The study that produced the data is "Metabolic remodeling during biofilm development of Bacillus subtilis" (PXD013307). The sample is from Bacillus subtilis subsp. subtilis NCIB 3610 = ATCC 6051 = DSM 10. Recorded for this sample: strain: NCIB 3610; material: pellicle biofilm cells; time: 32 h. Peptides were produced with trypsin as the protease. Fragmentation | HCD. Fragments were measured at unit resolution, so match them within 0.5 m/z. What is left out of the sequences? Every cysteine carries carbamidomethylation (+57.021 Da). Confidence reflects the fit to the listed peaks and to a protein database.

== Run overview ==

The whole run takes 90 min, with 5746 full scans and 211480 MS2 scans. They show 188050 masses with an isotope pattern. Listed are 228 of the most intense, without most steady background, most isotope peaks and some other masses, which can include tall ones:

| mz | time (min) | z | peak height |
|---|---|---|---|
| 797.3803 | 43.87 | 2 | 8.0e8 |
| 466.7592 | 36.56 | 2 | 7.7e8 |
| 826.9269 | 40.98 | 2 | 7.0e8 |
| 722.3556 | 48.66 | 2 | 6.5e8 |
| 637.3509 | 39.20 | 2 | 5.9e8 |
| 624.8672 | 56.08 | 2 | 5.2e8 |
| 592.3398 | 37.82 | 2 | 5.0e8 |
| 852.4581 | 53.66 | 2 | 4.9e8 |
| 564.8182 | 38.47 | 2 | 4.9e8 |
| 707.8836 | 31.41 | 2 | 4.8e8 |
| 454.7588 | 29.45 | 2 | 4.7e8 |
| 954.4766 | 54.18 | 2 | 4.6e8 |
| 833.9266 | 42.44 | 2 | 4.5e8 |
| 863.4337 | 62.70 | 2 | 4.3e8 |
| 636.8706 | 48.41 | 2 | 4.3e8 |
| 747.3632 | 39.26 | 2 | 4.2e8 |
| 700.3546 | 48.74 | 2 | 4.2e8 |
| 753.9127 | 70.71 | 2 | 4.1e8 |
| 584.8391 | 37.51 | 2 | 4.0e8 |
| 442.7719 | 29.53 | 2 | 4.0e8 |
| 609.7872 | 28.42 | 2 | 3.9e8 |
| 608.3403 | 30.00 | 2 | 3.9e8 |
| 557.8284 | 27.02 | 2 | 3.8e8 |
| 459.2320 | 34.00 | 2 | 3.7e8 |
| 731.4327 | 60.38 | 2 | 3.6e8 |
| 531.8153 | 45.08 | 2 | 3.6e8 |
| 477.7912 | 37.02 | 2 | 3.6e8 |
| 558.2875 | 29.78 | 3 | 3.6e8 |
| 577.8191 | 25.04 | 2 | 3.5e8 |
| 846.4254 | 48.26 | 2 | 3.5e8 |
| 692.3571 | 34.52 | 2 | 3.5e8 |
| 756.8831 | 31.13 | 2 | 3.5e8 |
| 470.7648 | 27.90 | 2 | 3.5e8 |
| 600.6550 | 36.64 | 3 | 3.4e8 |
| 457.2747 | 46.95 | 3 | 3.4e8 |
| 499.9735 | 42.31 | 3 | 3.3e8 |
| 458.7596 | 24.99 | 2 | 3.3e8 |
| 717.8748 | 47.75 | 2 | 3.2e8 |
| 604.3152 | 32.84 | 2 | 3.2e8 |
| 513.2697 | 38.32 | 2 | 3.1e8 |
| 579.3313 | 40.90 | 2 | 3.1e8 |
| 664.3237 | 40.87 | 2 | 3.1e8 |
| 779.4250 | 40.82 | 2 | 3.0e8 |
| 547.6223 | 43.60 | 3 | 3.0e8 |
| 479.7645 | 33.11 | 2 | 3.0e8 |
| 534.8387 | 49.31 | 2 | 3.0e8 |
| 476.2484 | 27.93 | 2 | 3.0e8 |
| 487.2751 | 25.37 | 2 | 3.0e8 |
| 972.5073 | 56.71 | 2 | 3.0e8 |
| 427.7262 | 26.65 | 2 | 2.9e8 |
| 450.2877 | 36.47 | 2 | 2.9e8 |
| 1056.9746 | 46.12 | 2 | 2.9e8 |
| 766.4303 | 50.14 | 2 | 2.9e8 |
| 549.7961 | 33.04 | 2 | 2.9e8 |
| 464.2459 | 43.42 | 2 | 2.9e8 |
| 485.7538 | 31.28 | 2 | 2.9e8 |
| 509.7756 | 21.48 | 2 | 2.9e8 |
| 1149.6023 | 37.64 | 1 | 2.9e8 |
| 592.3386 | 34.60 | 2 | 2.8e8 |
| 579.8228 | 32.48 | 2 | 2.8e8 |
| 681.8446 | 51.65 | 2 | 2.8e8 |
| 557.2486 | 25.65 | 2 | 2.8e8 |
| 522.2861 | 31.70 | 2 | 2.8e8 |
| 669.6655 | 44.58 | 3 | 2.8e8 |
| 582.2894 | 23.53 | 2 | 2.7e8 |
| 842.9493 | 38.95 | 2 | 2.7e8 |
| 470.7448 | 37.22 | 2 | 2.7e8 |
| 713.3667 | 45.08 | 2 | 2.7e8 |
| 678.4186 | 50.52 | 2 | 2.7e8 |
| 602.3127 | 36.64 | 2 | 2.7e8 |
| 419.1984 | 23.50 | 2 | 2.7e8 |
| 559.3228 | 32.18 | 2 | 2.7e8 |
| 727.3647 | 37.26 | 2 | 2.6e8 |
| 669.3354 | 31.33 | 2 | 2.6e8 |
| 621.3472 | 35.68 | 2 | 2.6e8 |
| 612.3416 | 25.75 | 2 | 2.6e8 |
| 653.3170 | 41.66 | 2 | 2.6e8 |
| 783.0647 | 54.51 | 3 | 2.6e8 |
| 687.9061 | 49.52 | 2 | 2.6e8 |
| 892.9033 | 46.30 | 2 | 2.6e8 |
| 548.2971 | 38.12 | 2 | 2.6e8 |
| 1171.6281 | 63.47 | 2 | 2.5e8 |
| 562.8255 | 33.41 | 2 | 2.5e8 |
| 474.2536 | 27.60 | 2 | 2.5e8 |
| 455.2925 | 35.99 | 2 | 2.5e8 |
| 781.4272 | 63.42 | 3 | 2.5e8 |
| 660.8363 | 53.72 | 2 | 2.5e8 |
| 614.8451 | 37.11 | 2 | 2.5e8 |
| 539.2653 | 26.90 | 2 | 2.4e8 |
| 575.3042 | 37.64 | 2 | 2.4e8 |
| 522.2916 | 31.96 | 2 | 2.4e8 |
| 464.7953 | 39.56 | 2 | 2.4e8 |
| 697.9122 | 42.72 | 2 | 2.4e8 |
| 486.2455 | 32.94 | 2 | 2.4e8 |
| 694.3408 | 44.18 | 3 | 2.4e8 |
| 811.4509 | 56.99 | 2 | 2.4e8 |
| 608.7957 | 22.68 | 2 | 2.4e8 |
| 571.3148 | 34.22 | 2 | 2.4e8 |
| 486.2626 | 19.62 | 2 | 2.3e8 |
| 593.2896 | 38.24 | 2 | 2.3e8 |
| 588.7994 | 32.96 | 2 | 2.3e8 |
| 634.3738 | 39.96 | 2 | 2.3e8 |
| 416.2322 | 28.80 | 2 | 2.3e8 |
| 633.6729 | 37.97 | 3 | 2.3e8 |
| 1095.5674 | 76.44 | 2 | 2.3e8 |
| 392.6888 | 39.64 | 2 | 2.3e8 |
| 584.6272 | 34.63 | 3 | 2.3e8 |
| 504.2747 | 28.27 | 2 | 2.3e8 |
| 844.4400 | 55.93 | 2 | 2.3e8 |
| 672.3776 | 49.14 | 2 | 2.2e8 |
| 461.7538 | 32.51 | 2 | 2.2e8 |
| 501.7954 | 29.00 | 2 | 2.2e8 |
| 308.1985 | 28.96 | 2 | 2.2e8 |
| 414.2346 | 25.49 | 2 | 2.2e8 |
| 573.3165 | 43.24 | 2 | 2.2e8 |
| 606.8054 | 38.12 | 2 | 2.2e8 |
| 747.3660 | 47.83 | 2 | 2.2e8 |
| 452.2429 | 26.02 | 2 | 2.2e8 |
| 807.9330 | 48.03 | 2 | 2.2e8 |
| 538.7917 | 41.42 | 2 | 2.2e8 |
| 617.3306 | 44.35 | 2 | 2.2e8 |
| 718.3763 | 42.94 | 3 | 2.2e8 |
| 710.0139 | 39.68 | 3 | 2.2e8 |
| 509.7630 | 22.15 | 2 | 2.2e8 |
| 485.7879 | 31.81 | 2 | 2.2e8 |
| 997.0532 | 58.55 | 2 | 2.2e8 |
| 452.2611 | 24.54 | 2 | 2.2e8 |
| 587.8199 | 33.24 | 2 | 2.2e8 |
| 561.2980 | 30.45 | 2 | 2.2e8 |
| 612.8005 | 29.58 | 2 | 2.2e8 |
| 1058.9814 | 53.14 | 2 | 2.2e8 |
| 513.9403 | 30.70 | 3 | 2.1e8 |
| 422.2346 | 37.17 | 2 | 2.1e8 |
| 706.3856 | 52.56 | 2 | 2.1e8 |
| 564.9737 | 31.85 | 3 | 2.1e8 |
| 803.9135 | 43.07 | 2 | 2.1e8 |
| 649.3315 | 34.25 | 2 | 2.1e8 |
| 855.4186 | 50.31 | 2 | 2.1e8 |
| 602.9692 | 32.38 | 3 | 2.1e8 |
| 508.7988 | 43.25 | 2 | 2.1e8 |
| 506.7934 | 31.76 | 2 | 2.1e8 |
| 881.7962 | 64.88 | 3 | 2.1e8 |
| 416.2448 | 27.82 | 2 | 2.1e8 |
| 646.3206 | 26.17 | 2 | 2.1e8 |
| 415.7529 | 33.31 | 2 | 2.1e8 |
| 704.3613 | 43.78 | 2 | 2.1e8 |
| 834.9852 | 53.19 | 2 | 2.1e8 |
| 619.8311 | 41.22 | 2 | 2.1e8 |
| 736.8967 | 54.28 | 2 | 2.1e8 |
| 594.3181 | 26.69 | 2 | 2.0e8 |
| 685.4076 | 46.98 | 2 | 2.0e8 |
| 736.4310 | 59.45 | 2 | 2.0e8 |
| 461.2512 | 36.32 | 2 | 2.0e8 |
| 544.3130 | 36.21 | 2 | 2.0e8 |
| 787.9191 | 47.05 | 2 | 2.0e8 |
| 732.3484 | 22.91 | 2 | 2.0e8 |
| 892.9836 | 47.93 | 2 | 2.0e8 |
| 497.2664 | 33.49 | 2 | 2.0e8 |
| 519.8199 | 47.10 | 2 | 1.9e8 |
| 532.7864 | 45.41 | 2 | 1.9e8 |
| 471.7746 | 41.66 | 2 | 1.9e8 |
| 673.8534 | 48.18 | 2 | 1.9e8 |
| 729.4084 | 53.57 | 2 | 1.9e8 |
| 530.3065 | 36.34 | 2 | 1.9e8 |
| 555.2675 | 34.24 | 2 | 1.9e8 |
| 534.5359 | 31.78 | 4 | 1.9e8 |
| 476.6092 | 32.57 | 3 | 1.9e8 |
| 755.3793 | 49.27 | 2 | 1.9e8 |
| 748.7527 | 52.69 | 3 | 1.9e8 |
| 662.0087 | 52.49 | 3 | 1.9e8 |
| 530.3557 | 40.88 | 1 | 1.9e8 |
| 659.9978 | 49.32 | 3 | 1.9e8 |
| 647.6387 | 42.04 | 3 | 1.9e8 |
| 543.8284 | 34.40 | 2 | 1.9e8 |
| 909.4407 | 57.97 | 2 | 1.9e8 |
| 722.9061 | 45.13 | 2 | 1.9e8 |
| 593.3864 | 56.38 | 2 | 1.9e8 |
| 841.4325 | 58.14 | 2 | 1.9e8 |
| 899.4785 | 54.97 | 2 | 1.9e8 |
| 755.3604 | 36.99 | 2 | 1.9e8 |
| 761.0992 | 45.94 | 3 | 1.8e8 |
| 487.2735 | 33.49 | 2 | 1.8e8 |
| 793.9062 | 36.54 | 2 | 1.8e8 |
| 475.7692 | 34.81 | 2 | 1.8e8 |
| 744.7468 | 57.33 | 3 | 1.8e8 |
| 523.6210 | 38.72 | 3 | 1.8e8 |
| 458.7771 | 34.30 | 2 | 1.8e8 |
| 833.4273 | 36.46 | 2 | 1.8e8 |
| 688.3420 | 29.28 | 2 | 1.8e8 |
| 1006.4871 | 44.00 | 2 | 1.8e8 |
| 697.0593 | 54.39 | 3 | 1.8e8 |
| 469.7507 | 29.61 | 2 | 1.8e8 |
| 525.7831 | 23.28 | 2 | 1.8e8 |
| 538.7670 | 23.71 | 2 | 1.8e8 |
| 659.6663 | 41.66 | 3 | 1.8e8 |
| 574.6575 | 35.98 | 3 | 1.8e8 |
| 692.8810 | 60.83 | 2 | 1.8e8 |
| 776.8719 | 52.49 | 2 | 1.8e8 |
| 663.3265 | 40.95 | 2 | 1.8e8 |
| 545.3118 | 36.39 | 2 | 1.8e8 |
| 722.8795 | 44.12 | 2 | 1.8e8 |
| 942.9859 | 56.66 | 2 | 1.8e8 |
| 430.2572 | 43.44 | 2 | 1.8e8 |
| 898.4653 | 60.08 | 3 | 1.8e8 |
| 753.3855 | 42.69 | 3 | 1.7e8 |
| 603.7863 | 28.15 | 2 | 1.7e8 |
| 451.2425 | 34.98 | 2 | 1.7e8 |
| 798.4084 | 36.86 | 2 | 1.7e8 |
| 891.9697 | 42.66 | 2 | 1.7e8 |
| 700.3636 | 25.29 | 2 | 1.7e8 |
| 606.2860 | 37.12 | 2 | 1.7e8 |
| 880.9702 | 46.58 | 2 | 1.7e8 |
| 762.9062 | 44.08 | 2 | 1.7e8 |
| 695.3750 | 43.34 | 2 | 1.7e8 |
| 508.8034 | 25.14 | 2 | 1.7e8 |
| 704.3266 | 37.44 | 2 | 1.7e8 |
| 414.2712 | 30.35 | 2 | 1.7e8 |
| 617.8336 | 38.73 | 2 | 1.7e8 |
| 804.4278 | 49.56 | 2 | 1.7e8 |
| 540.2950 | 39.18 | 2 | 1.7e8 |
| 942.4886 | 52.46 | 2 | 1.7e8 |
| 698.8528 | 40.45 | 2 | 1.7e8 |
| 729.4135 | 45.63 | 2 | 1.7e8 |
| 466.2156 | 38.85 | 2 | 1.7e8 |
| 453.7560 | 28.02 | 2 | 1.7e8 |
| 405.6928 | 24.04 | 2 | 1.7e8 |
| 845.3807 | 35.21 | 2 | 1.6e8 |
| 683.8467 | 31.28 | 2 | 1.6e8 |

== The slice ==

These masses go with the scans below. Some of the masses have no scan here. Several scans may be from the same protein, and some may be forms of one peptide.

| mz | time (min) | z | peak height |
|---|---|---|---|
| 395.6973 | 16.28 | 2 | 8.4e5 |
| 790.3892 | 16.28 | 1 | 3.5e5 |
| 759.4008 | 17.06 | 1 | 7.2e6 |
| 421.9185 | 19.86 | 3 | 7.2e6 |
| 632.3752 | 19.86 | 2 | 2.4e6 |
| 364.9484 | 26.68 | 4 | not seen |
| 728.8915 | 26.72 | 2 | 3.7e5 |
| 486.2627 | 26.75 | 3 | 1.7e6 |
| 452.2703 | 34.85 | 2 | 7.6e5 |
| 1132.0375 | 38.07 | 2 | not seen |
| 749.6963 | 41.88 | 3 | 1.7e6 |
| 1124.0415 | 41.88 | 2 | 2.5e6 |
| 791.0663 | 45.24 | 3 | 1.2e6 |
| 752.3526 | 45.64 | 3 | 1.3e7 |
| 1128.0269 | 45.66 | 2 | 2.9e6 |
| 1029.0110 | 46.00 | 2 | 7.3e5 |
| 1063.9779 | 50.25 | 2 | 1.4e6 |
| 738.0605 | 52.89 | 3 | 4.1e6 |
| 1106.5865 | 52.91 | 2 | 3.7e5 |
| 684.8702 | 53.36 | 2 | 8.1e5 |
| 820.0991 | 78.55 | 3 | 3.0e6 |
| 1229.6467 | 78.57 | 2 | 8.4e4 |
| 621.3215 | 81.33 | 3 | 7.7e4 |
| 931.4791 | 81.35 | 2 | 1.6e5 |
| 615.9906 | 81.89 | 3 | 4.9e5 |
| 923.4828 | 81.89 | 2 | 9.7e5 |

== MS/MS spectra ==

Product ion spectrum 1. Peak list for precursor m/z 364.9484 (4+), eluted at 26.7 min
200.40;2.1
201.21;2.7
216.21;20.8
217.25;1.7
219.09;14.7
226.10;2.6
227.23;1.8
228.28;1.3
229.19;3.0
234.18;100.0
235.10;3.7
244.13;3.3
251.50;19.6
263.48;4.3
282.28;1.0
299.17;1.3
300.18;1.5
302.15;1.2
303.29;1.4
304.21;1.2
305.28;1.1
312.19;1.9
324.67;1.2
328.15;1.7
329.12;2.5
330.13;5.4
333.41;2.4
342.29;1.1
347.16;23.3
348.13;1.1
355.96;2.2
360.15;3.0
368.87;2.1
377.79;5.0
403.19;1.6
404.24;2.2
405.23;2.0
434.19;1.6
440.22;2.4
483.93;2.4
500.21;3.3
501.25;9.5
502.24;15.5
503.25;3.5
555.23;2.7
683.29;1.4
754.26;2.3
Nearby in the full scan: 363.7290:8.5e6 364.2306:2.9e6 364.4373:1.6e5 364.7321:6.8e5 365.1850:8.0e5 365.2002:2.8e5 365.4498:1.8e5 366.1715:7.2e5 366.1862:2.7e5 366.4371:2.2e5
Shortlist: {"VYPMVIAQDHKR": "fairly high, 90%"}
From: Phosphoribosylamine--glycine ligase (purD, P12039)
Fragment ions:
440.22: y3
555.23: y4
754.26: y6
377.79: y6(2+)
483.93: y8(2+)
360.15: b3
500.21: b9-H2O(2+)

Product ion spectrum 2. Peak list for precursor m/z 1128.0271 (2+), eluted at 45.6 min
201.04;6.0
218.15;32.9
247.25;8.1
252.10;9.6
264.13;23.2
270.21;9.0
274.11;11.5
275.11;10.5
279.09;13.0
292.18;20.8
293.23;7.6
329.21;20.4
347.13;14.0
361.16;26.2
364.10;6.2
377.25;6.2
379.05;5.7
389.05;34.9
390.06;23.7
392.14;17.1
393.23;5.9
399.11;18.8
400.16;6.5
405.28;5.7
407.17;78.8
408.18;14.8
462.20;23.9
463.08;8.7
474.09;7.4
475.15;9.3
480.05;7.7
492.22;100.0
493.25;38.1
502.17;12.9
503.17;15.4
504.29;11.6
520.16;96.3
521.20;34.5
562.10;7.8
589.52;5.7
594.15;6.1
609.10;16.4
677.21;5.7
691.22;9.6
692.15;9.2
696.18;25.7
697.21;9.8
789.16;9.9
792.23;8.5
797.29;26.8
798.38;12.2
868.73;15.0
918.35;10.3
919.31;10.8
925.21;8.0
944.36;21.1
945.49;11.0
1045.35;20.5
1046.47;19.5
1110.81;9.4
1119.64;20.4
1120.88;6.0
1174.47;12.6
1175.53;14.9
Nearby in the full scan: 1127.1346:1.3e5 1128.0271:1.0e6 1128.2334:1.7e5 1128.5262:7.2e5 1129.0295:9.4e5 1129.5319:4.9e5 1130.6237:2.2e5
Shortlist: {"KYDIPTAEYETFTSFDEAK": "high, 99%"}
From: Phosphoribosylamine--glycine ligase (purD, P12039)
Fragment ions:
218.15: y2
347.13: y3
462.20: y4
609.10: y5
696.18: y6
797.29: y7
944.36: y8
1045.35: y9
1174.47: y10
925.21: y16(2+)
292.18: b2
407.17: b3
520.16: b4
789.16: b7
918.35: b8
201.04: y2-NH3
329.21: y3-H2O
274.11: b2-H2O
389.05: b3-H2O
502.17: b4-H2O
503.17: b4-NH3
264.13: a2
379.05: a3
492.22: a4
408.18: b3 13C
463.08: y4 13C
521.20: b4 13C
697.21: y6 13C
798.38: y7 13C
945.49: y8 13C

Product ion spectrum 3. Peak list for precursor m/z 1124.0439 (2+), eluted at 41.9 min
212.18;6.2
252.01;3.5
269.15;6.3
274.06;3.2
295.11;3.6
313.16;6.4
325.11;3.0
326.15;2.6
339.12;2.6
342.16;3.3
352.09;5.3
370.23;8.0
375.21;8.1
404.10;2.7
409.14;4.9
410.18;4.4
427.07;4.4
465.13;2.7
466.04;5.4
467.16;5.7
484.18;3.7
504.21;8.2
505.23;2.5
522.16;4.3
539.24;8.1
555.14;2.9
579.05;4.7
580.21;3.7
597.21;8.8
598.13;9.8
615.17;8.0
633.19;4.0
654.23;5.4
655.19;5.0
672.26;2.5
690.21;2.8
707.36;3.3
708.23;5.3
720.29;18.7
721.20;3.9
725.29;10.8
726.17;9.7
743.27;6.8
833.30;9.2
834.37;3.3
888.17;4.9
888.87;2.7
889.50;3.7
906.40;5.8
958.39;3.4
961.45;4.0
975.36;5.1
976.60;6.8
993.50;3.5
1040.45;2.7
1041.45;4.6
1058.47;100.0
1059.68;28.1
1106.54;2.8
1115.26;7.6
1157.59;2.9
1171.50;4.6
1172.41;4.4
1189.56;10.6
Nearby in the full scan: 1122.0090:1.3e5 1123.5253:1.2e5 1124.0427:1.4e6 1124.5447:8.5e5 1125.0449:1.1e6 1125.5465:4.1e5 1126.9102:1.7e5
Shortlist: {"GPNTGGMGAYSPVPQISEETVR": "high, 99%"}
From: Phosphoribosylamine--glycine ligase (purD, P12039)
Fragment ions:
274.06: y2
375.21: y3
504.21: y4
633.19: y5
720.29: y6
833.30: y7
961.45: y8
1058.47: y9
1157.59: y10
269.15: b3
370.23: b4
427.07: b5
484.18: b6
615.17: b7
672.26: b8
743.27: b9
906.40: b10
993.50: b11
1189.56: b13
1040.45: y9-H2O
1041.45: y9-NH3
252.01: b3-NH3
352.09: b4-H2O
409.14: b5-H2O
467.16: b6-NH3
597.21: b7-H2O
598.13: b7-NH3
654.23: b8-H2O
725.29: b9-H2O
975.36: b11-H2O
1171.50: b13-H2O
342.16: a4
505.23: y4 13C
721.20: y6 13C
834.37: y7 13C

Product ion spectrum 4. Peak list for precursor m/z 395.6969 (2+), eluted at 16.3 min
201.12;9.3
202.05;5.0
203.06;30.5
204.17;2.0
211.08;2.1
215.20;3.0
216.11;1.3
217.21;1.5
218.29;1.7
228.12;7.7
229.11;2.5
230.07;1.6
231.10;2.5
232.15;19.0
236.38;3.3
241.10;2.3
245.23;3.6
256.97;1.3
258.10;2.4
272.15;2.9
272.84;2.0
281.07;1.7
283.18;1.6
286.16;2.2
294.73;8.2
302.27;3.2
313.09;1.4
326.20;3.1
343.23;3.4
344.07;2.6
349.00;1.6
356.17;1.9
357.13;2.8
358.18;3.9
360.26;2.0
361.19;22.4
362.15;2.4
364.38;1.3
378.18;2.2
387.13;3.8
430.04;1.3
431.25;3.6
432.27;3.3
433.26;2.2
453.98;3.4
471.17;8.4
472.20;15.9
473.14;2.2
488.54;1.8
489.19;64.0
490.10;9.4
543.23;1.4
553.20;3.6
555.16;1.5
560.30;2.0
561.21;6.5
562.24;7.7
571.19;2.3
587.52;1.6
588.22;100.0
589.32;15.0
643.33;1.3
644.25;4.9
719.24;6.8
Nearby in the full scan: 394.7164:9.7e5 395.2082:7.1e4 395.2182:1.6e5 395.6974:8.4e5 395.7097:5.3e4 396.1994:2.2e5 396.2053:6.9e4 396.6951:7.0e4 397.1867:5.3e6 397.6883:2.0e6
Shortlist: {"AMVQEGR": "high, 99%"}
From: Phosphoribosylamine--glycine ligase (purD, P12039)
Fragment ions:
232.15: y2
361.19: y3
489.19: y4
588.22: y5
294.73: y5(2+)
719.24: y6
203.06: b2
343.23: y3-H2O
471.17: y4-H2O
472.20: y4-NH3
362.15: y3 13C
473.14: y4-NH3 13C
490.10: y4 13C
589.32: y5 13C

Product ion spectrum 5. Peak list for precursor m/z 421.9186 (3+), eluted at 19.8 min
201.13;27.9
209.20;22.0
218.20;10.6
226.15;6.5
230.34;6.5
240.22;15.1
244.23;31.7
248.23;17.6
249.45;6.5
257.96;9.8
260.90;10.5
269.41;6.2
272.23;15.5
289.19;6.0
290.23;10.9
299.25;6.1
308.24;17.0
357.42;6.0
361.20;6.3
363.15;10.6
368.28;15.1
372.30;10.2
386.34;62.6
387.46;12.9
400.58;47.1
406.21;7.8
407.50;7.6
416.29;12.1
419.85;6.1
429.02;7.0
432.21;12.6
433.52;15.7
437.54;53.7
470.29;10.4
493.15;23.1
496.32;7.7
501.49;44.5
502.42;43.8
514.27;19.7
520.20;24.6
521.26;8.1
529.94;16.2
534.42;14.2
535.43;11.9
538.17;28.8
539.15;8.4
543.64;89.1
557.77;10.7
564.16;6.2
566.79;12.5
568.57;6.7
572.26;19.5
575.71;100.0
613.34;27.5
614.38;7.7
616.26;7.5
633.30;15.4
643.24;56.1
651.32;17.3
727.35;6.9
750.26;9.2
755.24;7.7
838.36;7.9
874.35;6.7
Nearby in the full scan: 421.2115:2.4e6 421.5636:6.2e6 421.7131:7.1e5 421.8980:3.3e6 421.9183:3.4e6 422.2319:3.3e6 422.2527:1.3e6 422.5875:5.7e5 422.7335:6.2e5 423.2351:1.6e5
Shortlist: {"HAVETIVKPAAK": "high, 99%"}
From: Phosphoribosylamine--glycine ligase (purD, P12039)
Fragment ions:
218.20: y2
289.19: y3
386.34: y4
514.27: y5
257.96: y5(2+)
613.34: y6
564.16: y11(2+)
209.20: b2
308.24: b3
538.17: b5
651.32: b6
750.26: b7
201.13: y2-NH3
272.23: y3-NH3
368.28: y4-H2O
496.32: y5-H2O
290.23: b3-H2O
416.29: prec-H2O(3+)
387.46: y4 13C
539.15: b5 13C
614.38: y6 13C

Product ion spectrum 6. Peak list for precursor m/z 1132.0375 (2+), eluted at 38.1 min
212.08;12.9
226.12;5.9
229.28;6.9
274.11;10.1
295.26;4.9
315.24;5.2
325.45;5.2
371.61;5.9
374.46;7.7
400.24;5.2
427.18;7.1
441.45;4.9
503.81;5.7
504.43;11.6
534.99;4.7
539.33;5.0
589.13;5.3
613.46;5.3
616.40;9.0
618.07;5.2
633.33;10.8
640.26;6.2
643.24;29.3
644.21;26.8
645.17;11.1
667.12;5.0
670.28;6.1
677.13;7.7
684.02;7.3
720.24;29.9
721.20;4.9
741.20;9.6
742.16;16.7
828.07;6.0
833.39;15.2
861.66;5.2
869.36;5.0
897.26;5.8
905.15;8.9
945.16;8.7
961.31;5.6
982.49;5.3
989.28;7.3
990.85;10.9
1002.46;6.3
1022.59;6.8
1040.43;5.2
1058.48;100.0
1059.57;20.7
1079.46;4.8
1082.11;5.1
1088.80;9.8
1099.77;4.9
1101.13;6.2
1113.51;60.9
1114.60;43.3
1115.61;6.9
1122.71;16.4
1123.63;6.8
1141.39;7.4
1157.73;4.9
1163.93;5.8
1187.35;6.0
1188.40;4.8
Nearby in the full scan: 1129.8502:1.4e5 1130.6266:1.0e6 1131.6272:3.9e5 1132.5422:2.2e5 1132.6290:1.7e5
Relative to scan 3, this peptide measures about 15.99 Da heavier. Recurring here: that scan's b5, y2, y5, y6, y7, y8 and y9.
Shortlist: {"GPNTGGM(ox)GAYSPVPQISEETVR": "fairly high, 90%"}
From: Phosphoribosylamine--glycine ligase (purD, P12039)
Fragment ions:
274.11: y2
633.33: y5
720.24: y6
833.39: y7
961.31: y8
1058.48: y9
427.18: b5
1040.43: y9-H2O
670.28: b8-H2O
741.20: b9-H2O
742.16: b9-NH3
905.15: b10-NH3
721.20: y6 13C
1059.57: y9 13C

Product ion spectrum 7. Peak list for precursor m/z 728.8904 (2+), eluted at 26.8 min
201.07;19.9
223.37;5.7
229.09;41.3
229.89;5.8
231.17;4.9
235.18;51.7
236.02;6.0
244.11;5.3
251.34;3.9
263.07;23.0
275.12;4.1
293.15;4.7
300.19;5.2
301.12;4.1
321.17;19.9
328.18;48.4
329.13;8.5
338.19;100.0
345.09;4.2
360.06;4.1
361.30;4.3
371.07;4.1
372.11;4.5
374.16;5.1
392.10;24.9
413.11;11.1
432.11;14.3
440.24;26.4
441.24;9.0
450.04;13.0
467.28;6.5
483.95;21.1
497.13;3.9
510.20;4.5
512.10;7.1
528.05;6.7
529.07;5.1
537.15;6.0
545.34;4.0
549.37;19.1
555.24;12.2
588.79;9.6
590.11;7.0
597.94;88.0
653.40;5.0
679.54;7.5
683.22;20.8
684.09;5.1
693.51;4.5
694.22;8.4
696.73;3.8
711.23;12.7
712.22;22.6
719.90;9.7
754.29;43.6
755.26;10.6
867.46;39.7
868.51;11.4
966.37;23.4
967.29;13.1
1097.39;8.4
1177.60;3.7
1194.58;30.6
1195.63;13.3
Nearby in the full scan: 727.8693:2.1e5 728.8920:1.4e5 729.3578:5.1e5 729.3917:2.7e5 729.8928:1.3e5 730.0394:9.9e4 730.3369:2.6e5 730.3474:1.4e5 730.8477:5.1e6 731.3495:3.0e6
The same neutral mass as scan 1, at another charge and at about the same time. Shared peaks include that scan's b3, y3, y4, y6 and y8(2+).
Shortlist: {"VYPMVIAQDHKR": "high, 99%"}
From: Phosphoribosylamine--glycine ligase (purD, P12039)
Fragment ions:
440.24: y3
555.24: y4
683.22: y5
754.29: y6
867.46: y7
966.37: y8
483.95: y8(2+)
1097.39: y9
549.37: y9(2+)
1194.58: y10
597.94: y10(2+)
679.54: y11(2+)
263.07: b2
360.06: b3
590.11: b5
537.15: y4-H2O
1177.60: y10-NH3
588.79: y10-H2O(2+)
235.18: a2
719.90: prec-H2O(2+)
441.24: y3 13C
684.09: y5 13C
755.26: y6 13C
868.51: y7 13C
967.29: y8 13C
1195.63: y10 13C

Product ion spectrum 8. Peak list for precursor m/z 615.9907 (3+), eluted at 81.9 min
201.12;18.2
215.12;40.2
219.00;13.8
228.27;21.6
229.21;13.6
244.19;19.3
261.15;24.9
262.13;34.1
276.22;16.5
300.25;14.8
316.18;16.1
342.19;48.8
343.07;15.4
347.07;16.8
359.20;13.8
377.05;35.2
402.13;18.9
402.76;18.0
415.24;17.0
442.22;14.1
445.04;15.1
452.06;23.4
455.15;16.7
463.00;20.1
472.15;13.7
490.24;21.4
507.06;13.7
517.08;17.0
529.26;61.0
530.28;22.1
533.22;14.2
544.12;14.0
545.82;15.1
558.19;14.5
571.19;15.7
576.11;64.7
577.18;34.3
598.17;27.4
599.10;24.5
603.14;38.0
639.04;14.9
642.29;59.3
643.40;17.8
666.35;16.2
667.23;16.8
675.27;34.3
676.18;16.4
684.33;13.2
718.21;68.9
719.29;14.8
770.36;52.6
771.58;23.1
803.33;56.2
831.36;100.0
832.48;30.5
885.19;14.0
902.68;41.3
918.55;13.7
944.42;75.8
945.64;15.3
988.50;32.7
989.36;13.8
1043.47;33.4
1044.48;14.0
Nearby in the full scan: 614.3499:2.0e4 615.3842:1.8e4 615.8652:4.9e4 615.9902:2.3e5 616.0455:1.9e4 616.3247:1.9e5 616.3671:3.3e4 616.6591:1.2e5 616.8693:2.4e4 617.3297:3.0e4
Shortlist: {"MESDLVQVLLDLLDDK": "high, 99%"}
From: Phosphoribosylamine--glycine ligase (purD, P12039)
Fragment ions:
262.13: y2
377.05: y3
490.24: y4
603.14: y5
718.21: y6
831.36: y7
944.42: y8
1043.47: y9
261.15: b2
463.00: b4
576.11: b5
675.27: b6
803.33: b7
472.15: y4-H2O
445.04: b4-H2O
558.19: b5-H2O
676.18: b6 13C
719.29: y6 13C
832.48: y7 13C
1044.48: y9 13C

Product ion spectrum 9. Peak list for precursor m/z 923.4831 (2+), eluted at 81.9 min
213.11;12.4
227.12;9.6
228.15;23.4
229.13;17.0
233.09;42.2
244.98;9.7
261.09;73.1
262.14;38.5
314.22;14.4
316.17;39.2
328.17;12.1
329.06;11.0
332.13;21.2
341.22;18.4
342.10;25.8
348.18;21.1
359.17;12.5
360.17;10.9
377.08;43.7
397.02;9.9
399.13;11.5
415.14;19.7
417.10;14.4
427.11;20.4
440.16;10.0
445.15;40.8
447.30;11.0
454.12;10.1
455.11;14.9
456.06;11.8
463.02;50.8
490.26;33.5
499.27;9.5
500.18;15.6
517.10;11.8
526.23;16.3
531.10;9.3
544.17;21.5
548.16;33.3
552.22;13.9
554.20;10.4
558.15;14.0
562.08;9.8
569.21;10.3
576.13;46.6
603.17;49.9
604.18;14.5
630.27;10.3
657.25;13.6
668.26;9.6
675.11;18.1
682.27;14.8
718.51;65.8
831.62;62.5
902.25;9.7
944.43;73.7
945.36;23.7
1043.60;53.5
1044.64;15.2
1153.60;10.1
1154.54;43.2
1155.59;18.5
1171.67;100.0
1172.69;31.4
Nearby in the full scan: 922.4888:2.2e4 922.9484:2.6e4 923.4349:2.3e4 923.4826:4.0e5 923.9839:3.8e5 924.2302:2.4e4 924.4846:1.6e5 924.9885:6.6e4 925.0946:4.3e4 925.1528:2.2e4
The same neutral mass as scan 8, in a different charge state and at about the same time. Shared peaks include scan 8's b6, y3, y4, y5, y6, y7, y8 and y9.
Shortlist: {"MESDLVQVLLDLLDDK": "high, 99%"}
From: Phosphoribosylamine--glycine ligase (purD, P12039)
Fragment ions:
377.08: y3
490.26: y4
603.17: y5
718.51: y6
831.62: y7
944.43: y8
1043.60: y9
1171.67: y10
261.09: b2
348.18: b3
463.02: b4
576.13: b5
675.11: b6
902.25: b8
359.17: y3-H2O
1153.60: y10-H2O
445.15: b4-H2O
558.15: b5-H2O
657.25: b6-H2O
233.09: a2
604.18: y5 13C
945.36: y8 13C
1044.64: y9 13C
1172.69: y10 13C

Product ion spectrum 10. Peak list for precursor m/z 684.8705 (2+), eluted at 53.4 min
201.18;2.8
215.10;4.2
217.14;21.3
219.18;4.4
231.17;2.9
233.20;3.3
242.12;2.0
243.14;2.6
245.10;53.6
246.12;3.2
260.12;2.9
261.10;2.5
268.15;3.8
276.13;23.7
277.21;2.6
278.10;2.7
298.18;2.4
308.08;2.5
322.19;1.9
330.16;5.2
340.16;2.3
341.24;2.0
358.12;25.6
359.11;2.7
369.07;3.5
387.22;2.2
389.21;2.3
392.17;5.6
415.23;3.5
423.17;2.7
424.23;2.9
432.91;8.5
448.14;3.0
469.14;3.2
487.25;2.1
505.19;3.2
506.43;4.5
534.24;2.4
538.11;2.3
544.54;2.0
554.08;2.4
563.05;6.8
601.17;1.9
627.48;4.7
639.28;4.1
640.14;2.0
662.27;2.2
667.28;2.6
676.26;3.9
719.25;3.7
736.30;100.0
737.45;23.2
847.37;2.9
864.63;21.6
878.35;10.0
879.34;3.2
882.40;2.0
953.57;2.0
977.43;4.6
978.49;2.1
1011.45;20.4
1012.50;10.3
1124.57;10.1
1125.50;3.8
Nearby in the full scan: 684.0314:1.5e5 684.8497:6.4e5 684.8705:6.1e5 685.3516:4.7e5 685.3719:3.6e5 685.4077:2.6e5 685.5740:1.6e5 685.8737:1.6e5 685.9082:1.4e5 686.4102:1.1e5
Shortlist: {"DEIFKPGLFFR": "high, 99%"}
From: Phosphoribosylamine--glycine ligase (purD, P12039)
Fragment ions:
322.19: y2
469.14: y3
639.28: y5
736.30: y6
864.63: y7
432.91: y7(2+)
1011.45: y8
1124.57: y9
245.10: b2
358.12: b3
505.19: b4
847.37: y7-NH3
340.16: b3-H2O
487.25: b4-H2O
882.40: b8-H2O
217.14: a2
330.16: a3
359.11: b3 13C
640.14: y5 13C
737.45: y6 13C
1012.50: y8 13C
1125.50: y9 13C

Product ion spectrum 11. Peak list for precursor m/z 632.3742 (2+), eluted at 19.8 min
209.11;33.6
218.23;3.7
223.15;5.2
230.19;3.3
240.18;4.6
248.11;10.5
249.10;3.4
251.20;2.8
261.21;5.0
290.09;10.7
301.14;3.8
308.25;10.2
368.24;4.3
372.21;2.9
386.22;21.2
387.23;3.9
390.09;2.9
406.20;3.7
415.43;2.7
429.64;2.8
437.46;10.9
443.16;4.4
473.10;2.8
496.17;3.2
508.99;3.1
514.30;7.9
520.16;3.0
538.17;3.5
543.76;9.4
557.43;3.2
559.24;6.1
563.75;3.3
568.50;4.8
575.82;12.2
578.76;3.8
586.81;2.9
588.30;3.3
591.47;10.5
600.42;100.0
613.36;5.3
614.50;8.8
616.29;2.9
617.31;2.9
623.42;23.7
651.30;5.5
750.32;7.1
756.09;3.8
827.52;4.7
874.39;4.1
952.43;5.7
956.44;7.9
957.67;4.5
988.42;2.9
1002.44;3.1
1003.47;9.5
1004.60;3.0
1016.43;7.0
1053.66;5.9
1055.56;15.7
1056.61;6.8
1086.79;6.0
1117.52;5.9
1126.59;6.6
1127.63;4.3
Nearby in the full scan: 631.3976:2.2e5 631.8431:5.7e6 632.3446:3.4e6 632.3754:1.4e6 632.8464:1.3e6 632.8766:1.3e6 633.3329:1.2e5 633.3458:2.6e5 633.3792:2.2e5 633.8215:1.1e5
The same neutral mass as scan 5, at another charge and at about the same time. Recurring here: scan 5's b3, b5, b6, b7, y2, y4, y5 and y6.
Shortlist: {"HAVETIVKPAAK": "high, 99%"}
From: Phosphoribosylamine--glycine ligase (purD, P12039)
Fragment ions:
218.23: y2
386.22: y4
514.30: y5
613.36: y6
827.52: y8
956.44: y9
1055.56: y10
1126.59: y11
209.11: b2
308.25: b3
538.17: b5
651.30: b6
750.32: b7
1117.52: b11
368.24: y4-H2O
290.09: b3-H2O
520.16: b5-H2O
623.42: prec-H2O(2+)
387.23: y4 13C
1056.61: y10 13C
1127.63: y11 13C

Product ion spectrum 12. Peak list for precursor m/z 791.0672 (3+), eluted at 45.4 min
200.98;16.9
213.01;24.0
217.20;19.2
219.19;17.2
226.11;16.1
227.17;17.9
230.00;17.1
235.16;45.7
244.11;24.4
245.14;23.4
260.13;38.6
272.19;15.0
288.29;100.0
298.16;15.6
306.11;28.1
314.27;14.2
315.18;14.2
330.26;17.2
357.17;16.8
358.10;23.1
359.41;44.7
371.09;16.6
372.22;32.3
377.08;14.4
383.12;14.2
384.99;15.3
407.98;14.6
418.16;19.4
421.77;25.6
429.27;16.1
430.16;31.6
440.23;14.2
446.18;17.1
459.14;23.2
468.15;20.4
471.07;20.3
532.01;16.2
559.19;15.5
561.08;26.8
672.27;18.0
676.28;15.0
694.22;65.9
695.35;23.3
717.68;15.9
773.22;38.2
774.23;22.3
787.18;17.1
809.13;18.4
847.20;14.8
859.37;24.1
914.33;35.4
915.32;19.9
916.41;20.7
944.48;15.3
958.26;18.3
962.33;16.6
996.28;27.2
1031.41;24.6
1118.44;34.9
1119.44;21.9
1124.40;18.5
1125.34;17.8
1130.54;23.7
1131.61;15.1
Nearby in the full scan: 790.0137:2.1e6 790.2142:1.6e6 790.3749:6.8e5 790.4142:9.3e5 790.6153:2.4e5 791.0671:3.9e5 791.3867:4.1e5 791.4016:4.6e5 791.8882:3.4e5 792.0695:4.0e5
Shortlist: {"WKDTAAVSVVLASEGYPESYAK": "fairly high, 90%"}
From: Phosphoribosylamine--glycine ligase (purD, P12039)
Fragment ions:
468.15: y4
694.22: y6
429.27: y7(2+)
914.33: y8
1130.54: y10
315.18: b2
430.16: b3
859.37: b8
996.28: b19(2+)
676.28: y6-H2O
695.35: y6 13C
915.32: y8 13C
1131.61: y10 13C

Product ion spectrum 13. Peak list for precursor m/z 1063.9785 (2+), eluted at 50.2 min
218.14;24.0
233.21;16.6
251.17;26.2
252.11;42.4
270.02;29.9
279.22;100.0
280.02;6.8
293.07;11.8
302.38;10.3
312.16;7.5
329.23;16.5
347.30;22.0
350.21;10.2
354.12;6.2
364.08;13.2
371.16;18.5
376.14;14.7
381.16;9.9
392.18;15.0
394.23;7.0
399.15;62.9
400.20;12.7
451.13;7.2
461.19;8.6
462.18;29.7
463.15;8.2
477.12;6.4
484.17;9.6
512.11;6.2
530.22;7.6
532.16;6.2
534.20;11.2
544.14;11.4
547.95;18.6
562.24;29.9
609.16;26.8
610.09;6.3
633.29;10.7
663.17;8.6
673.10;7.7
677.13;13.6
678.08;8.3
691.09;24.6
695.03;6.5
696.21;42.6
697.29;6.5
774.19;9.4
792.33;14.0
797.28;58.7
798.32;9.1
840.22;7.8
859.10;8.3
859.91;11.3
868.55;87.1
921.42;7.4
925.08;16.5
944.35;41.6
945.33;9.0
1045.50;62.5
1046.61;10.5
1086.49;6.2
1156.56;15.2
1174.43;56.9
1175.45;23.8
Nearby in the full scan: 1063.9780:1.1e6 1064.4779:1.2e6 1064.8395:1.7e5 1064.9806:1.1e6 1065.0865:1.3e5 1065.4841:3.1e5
Against scan 2, this peptide measures about 128.10 Da lighter. The peaks in common include scan 2's y4, y5, y6, y7, y8, y9, y10 and y16(2+). Shifted by that mass: scan 2's b3 to 279.22 (b2 here), b4 to 392.18 (b3 here).
Shortlist: {"YDIPTAEYETFTSFDEAK": "high, 99%"}
From: Phosphoribosylamine--glycine ligase (purD, P12039)
Fragment ions:
218.14: y2
347.30: y3
462.18: y4
609.16: y5
696.21: y6
797.28: y7
944.35: y8
1045.50: y9
1174.43: y10
868.55: y15(2+)
925.08: y16(2+)
279.22: b2
392.18: b3
329.23: y3-H2O
1156.56: y10-H2O
251.17: a2
364.08: a3
461.19: a4
562.24: a5
633.29: a6
463.15: y4 13C
610.09: y5 13C
697.29: y6 13C
798.32: y7 13C
945.33: y8 13C
1046.61: y9 13C
1175.45: y10 13C

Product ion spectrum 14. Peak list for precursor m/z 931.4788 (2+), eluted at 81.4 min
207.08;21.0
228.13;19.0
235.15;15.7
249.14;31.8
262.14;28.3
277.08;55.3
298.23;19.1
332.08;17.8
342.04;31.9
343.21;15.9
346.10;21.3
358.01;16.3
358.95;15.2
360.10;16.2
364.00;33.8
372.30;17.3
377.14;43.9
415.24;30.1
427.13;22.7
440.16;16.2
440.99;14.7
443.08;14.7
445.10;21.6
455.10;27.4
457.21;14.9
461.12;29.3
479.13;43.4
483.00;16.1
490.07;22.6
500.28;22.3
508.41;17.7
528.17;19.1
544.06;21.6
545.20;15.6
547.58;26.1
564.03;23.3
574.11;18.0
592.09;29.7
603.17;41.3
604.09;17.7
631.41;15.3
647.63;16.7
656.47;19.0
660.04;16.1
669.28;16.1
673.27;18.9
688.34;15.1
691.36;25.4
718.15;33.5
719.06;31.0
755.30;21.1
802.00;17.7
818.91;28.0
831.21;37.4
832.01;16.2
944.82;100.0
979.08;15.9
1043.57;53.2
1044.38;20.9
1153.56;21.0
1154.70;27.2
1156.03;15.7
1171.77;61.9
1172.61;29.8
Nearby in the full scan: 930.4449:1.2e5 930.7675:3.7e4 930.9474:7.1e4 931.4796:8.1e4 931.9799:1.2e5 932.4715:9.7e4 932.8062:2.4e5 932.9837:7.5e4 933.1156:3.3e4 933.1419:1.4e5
Compared with scan 9, this peptide measures about 15.99 Da heavier. The peaks in common include scan 9's y3, y4, y5, y6, y7, y8, y9 and y10. Moved by the same mass: that scan's b2 to 277.08, b3 to 364.00, b4 to 479.13, b5 to 592.09, b6 to 691.36.
Shortlist: {"M(ox)ESDLVQVLLDLLDDK": "high, 99%"}
From: Phosphoribosylamine--glycine ligase (purD, P12039)
Fragment ions:
262.14: y2
377.14: y3
490.07: y4
603.17: y5
718.15: y6
831.21: y7
944.82: y8
1043.57: y9
1171.77: y10
277.08: b2
364.00: b3
479.13: b4
592.09: b5
691.36: b6
360.10: y3-NH3
346.10: b3-H2O
461.12: b4-H2O
574.11: b5-H2O
673.27: b6-H2O
249.14: a2
604.09: y5 13C
832.01: y7 13C
1044.38: y9 13C
1172.61: y10 13C

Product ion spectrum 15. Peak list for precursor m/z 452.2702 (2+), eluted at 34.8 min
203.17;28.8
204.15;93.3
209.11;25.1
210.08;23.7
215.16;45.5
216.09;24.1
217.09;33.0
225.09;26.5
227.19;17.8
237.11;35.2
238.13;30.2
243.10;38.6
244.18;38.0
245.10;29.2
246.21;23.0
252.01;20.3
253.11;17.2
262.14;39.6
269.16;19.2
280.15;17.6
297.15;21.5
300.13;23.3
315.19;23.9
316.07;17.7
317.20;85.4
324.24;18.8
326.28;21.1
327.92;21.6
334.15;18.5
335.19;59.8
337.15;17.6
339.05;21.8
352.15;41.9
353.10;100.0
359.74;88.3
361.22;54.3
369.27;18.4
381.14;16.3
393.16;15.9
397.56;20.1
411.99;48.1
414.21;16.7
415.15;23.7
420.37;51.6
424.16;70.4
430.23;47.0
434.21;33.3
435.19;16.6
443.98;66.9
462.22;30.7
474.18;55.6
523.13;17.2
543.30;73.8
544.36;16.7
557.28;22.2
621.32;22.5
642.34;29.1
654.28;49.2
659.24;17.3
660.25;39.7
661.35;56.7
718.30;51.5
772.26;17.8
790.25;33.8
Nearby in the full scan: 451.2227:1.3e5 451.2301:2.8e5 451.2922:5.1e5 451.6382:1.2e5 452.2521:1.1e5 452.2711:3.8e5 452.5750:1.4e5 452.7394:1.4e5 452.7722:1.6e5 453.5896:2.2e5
Shortlist: {"M(ox)NVLIIGK": "high, 99%"}
From: Phosphoribosylamine--glycine ligase (purD, P12039)
Fragment ions:
204.15: y2
317.20: y3
430.23: y4
543.30: y5
642.34: y6
262.14: b2
361.22: b3
474.18: b4
300.13: y3-NH3
544.36: y5 13C

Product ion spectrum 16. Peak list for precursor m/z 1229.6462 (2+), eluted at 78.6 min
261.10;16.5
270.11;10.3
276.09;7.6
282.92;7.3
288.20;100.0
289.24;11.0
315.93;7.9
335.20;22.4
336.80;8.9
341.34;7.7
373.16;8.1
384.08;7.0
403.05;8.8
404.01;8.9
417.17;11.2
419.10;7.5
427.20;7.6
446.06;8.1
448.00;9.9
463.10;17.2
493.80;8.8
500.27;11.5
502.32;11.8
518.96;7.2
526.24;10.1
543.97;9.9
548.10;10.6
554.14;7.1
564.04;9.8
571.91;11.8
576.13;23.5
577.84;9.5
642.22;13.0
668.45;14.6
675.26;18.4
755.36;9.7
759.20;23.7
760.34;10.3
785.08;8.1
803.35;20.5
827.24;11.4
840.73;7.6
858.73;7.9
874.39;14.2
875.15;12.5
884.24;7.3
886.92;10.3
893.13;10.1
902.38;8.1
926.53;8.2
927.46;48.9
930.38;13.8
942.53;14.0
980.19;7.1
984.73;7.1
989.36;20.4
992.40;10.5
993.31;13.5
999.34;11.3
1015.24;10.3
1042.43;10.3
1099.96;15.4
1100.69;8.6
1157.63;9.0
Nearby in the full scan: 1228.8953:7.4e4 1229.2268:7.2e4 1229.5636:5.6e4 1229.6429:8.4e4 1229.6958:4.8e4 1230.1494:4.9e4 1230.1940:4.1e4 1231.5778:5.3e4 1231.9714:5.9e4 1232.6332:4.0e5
Against scan 9, this peptide measures about 612.33 Da heavier. Recurring here: that scan's b2, b4, b5, b6 and b8. Shifted by that mass: that scan's y3 to 989.36 (y8 here).
Shortlist: {"MESDLVQVLLDLLDDKEVDLR": "high, 99%"}
From: Phosphoribosylamine--glycine ligase (purD, P12039)
Fragment ions:
288.20: y2
403.05: y3
502.32: y4
874.39: y7
989.36: y8
261.10: b2
463.10: b4
576.13: b5
675.26: b6
803.35: b7
902.38: b8
270.11: y2-H2O
884.24: b8-H2O
548.10: a5

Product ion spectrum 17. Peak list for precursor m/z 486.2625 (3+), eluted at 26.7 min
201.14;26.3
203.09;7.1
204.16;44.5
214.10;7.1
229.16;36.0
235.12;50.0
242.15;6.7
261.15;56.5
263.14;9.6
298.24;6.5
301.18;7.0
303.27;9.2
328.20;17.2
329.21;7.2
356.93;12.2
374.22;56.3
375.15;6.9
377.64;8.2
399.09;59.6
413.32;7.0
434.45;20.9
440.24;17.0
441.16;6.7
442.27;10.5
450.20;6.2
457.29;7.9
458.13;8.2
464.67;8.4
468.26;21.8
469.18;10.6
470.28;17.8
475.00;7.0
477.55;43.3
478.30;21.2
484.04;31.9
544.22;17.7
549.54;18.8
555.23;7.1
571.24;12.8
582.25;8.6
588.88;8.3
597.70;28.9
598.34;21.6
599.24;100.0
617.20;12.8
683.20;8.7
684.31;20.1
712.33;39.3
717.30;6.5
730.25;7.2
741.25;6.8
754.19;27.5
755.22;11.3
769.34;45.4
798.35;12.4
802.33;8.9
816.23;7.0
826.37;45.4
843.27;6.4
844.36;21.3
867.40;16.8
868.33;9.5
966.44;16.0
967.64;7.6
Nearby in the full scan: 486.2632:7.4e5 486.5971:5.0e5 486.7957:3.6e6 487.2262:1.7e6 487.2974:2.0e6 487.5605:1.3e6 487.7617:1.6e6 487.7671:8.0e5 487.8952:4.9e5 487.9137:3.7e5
Same neutral mass as scan 7, at another charge and at about the same time. The peaks in common include scan 7's y3, y4, y5, y7, y8, y8(2+), y9(2+) and y10(2+).
Shortlist: {"VYPMVIAQDHKR": "high, 99%"}
From: Phosphoribosylamine--glycine ligase (purD, P12039)
Fragment ions:
303.27: y2
440.24: y3
555.23: y4
683.20: y5
377.64: y6(2+)
867.40: y7
434.45: y7(2+)
966.44: y8
484.04: y8(2+)
549.54: y9(2+)
597.70: y10(2+)
399.09: y10(3+)
263.14: b2
235.12: a2
441.16: y3 13C
868.33: y7 13C

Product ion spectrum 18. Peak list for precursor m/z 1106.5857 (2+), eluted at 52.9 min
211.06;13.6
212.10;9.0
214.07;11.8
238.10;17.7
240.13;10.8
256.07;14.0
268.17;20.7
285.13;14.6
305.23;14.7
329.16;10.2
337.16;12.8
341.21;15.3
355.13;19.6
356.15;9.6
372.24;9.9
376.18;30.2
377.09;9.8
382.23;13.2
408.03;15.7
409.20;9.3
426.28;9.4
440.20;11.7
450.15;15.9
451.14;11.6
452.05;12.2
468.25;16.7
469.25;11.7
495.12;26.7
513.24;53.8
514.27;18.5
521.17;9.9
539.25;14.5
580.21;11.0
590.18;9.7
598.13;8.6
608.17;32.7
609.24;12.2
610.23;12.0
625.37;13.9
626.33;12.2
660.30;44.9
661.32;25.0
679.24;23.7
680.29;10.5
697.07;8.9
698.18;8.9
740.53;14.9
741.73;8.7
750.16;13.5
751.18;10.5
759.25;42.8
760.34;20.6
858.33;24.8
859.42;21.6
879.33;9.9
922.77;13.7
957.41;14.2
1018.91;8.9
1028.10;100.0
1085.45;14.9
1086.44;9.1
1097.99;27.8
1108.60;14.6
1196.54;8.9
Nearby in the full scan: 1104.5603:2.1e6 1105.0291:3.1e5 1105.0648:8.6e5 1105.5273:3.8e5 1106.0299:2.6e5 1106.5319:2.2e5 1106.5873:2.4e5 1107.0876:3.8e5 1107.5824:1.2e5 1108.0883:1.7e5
Shortlist: {"GTPIGSLAAETEQVVVFHAGTK": "high, 99%"}
From: Phosphoribosylamine--glycine ligase (purD, P12039)
Fragment ions:
305.23: y3
376.18: y4
660.30: y6
759.25: y7
858.33: y8
957.41: y9
1085.45: y10
256.07: b3
426.28: b5
238.10: b3-H2O
495.12: b6-H2O
679.24: b8-H2O
879.33: b10-H2O
341.21: a4
740.53: a9
513.24: y5 or b6
608.17: y11(2+) or b7-H2O
377.09: y4 13C
661.32: y6 13C
680.29: b8-H2O 13C
760.34: y7 13C
1086.44: y10 13C

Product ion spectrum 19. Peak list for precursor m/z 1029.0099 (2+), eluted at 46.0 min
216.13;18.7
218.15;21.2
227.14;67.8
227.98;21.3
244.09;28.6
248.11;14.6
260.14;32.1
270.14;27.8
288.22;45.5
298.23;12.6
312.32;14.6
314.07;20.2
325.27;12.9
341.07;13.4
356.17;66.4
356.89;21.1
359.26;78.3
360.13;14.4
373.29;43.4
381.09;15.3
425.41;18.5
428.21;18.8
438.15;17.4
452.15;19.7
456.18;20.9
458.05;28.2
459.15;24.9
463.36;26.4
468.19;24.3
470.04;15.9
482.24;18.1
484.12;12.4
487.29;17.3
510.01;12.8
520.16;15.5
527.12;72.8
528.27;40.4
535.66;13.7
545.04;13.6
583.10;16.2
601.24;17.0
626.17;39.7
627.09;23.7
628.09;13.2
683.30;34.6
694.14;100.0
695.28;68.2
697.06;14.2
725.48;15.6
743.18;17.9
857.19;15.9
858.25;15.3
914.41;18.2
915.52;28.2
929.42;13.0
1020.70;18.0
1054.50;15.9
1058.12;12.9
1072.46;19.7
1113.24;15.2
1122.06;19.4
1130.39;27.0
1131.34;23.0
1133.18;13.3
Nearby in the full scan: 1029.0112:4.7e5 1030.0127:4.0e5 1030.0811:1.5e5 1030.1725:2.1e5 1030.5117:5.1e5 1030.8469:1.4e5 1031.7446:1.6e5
Against scan 12, this peptide measures about 314.17 Da lighter. The peaks in common include scan 12's y4, y6, y8 and y10. Moved by the same mass: scan 12's b8 to 545.04 (b6 here).
Shortlist: {"DTAAVSVVLASEGYPESYAK": "high, 99%"}
From: Phosphoribosylamine--glycine ligase (purD, P12039)
Fragment ions:
218.15: y2
381.09: y3
468.19: y4
694.14: y6
857.19: y7
914.41: y8
1130.39: y10
601.24: y11(2+)
288.22: b3
359.26: b4
458.05: b5
545.04: b6
743.18: b8
270.14: b3-H2O
341.07: b4-H2O
527.12: b6-H2O
626.17: b7-H2O
725.48: b8-H2O
260.14: a3
360.13: b4 13C
1131.34: y10 13C

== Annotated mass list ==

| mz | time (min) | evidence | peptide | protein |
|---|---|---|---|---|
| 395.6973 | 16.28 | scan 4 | AMVQEGR | purD |
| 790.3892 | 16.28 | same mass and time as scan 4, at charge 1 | AMVQEGR | purD |
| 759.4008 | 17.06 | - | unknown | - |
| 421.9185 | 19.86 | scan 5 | HAVETIVKPAAK | purD |
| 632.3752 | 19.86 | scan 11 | HAVETIVKPAAK | purD |
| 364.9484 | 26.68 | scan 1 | VYPMVIAQDHKR | purD |
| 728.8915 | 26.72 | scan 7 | VYPMVIAQDHKR | purD |
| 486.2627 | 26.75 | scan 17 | VYPMVIAQDHKR | purD |
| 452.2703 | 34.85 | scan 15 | M(ox)NVLIIGK | purD |
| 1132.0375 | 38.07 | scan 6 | GPNTGGM(ox)GAYSPVPQISEETVR | purD |
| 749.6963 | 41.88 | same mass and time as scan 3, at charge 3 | GPNTGGMGAYSPVPQISEETVR | purD |
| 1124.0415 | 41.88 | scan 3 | GPNTGGMGAYSPVPQISEETVR | purD |
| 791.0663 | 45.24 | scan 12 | WKDTAAVSVVLASEGYPESYAK | purD |
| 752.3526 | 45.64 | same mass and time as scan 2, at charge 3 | KYDIPTAEYETFTSFDEAK | purD |
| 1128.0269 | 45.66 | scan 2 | KYDIPTAEYETFTSFDEAK | purD |
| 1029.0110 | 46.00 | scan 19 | DTAAVSVVLASEGYPESYAK | purD |
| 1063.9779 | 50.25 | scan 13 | YDIPTAEYETFTSFDEAK | purD |
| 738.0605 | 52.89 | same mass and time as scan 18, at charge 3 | GTPIGSLAAETEQVVVFHAGTK | purD |
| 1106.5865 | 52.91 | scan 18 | GTPIGSLAAETEQVVVFHAGTK | purD |
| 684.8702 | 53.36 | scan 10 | DEIFKPGLFFR | purD |
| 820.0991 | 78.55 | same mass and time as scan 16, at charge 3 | MESDLVQVLLDLLDDKEVDLR | purD |
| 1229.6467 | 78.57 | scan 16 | MESDLVQVLLDLLDDKEVDLR | purD |
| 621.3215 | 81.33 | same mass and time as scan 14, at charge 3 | M(ox)ESDLVQVLLDLLDDK | purD |
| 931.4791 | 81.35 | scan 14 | M(ox)ESDLVQVLLDLLDDK | purD |
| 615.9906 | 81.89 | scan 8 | MESDLVQVLLDLLDDK | purD |
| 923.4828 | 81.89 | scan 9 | MESDLVQVLLDLLDDK | purD |

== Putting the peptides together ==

- Scans 1, 2, 3, 4, 5, 6, 7, 8, 9, 10, 11, 12, 13, 14, 15, 16, 17, 18 and 19: 13 peptides of Phosphoribosylamine--glycine ligase (purD, P12039). These scans cover residues 1-8, 112-130, 204-215, 222-262, 300-364 and 399-409 of its 422 residues.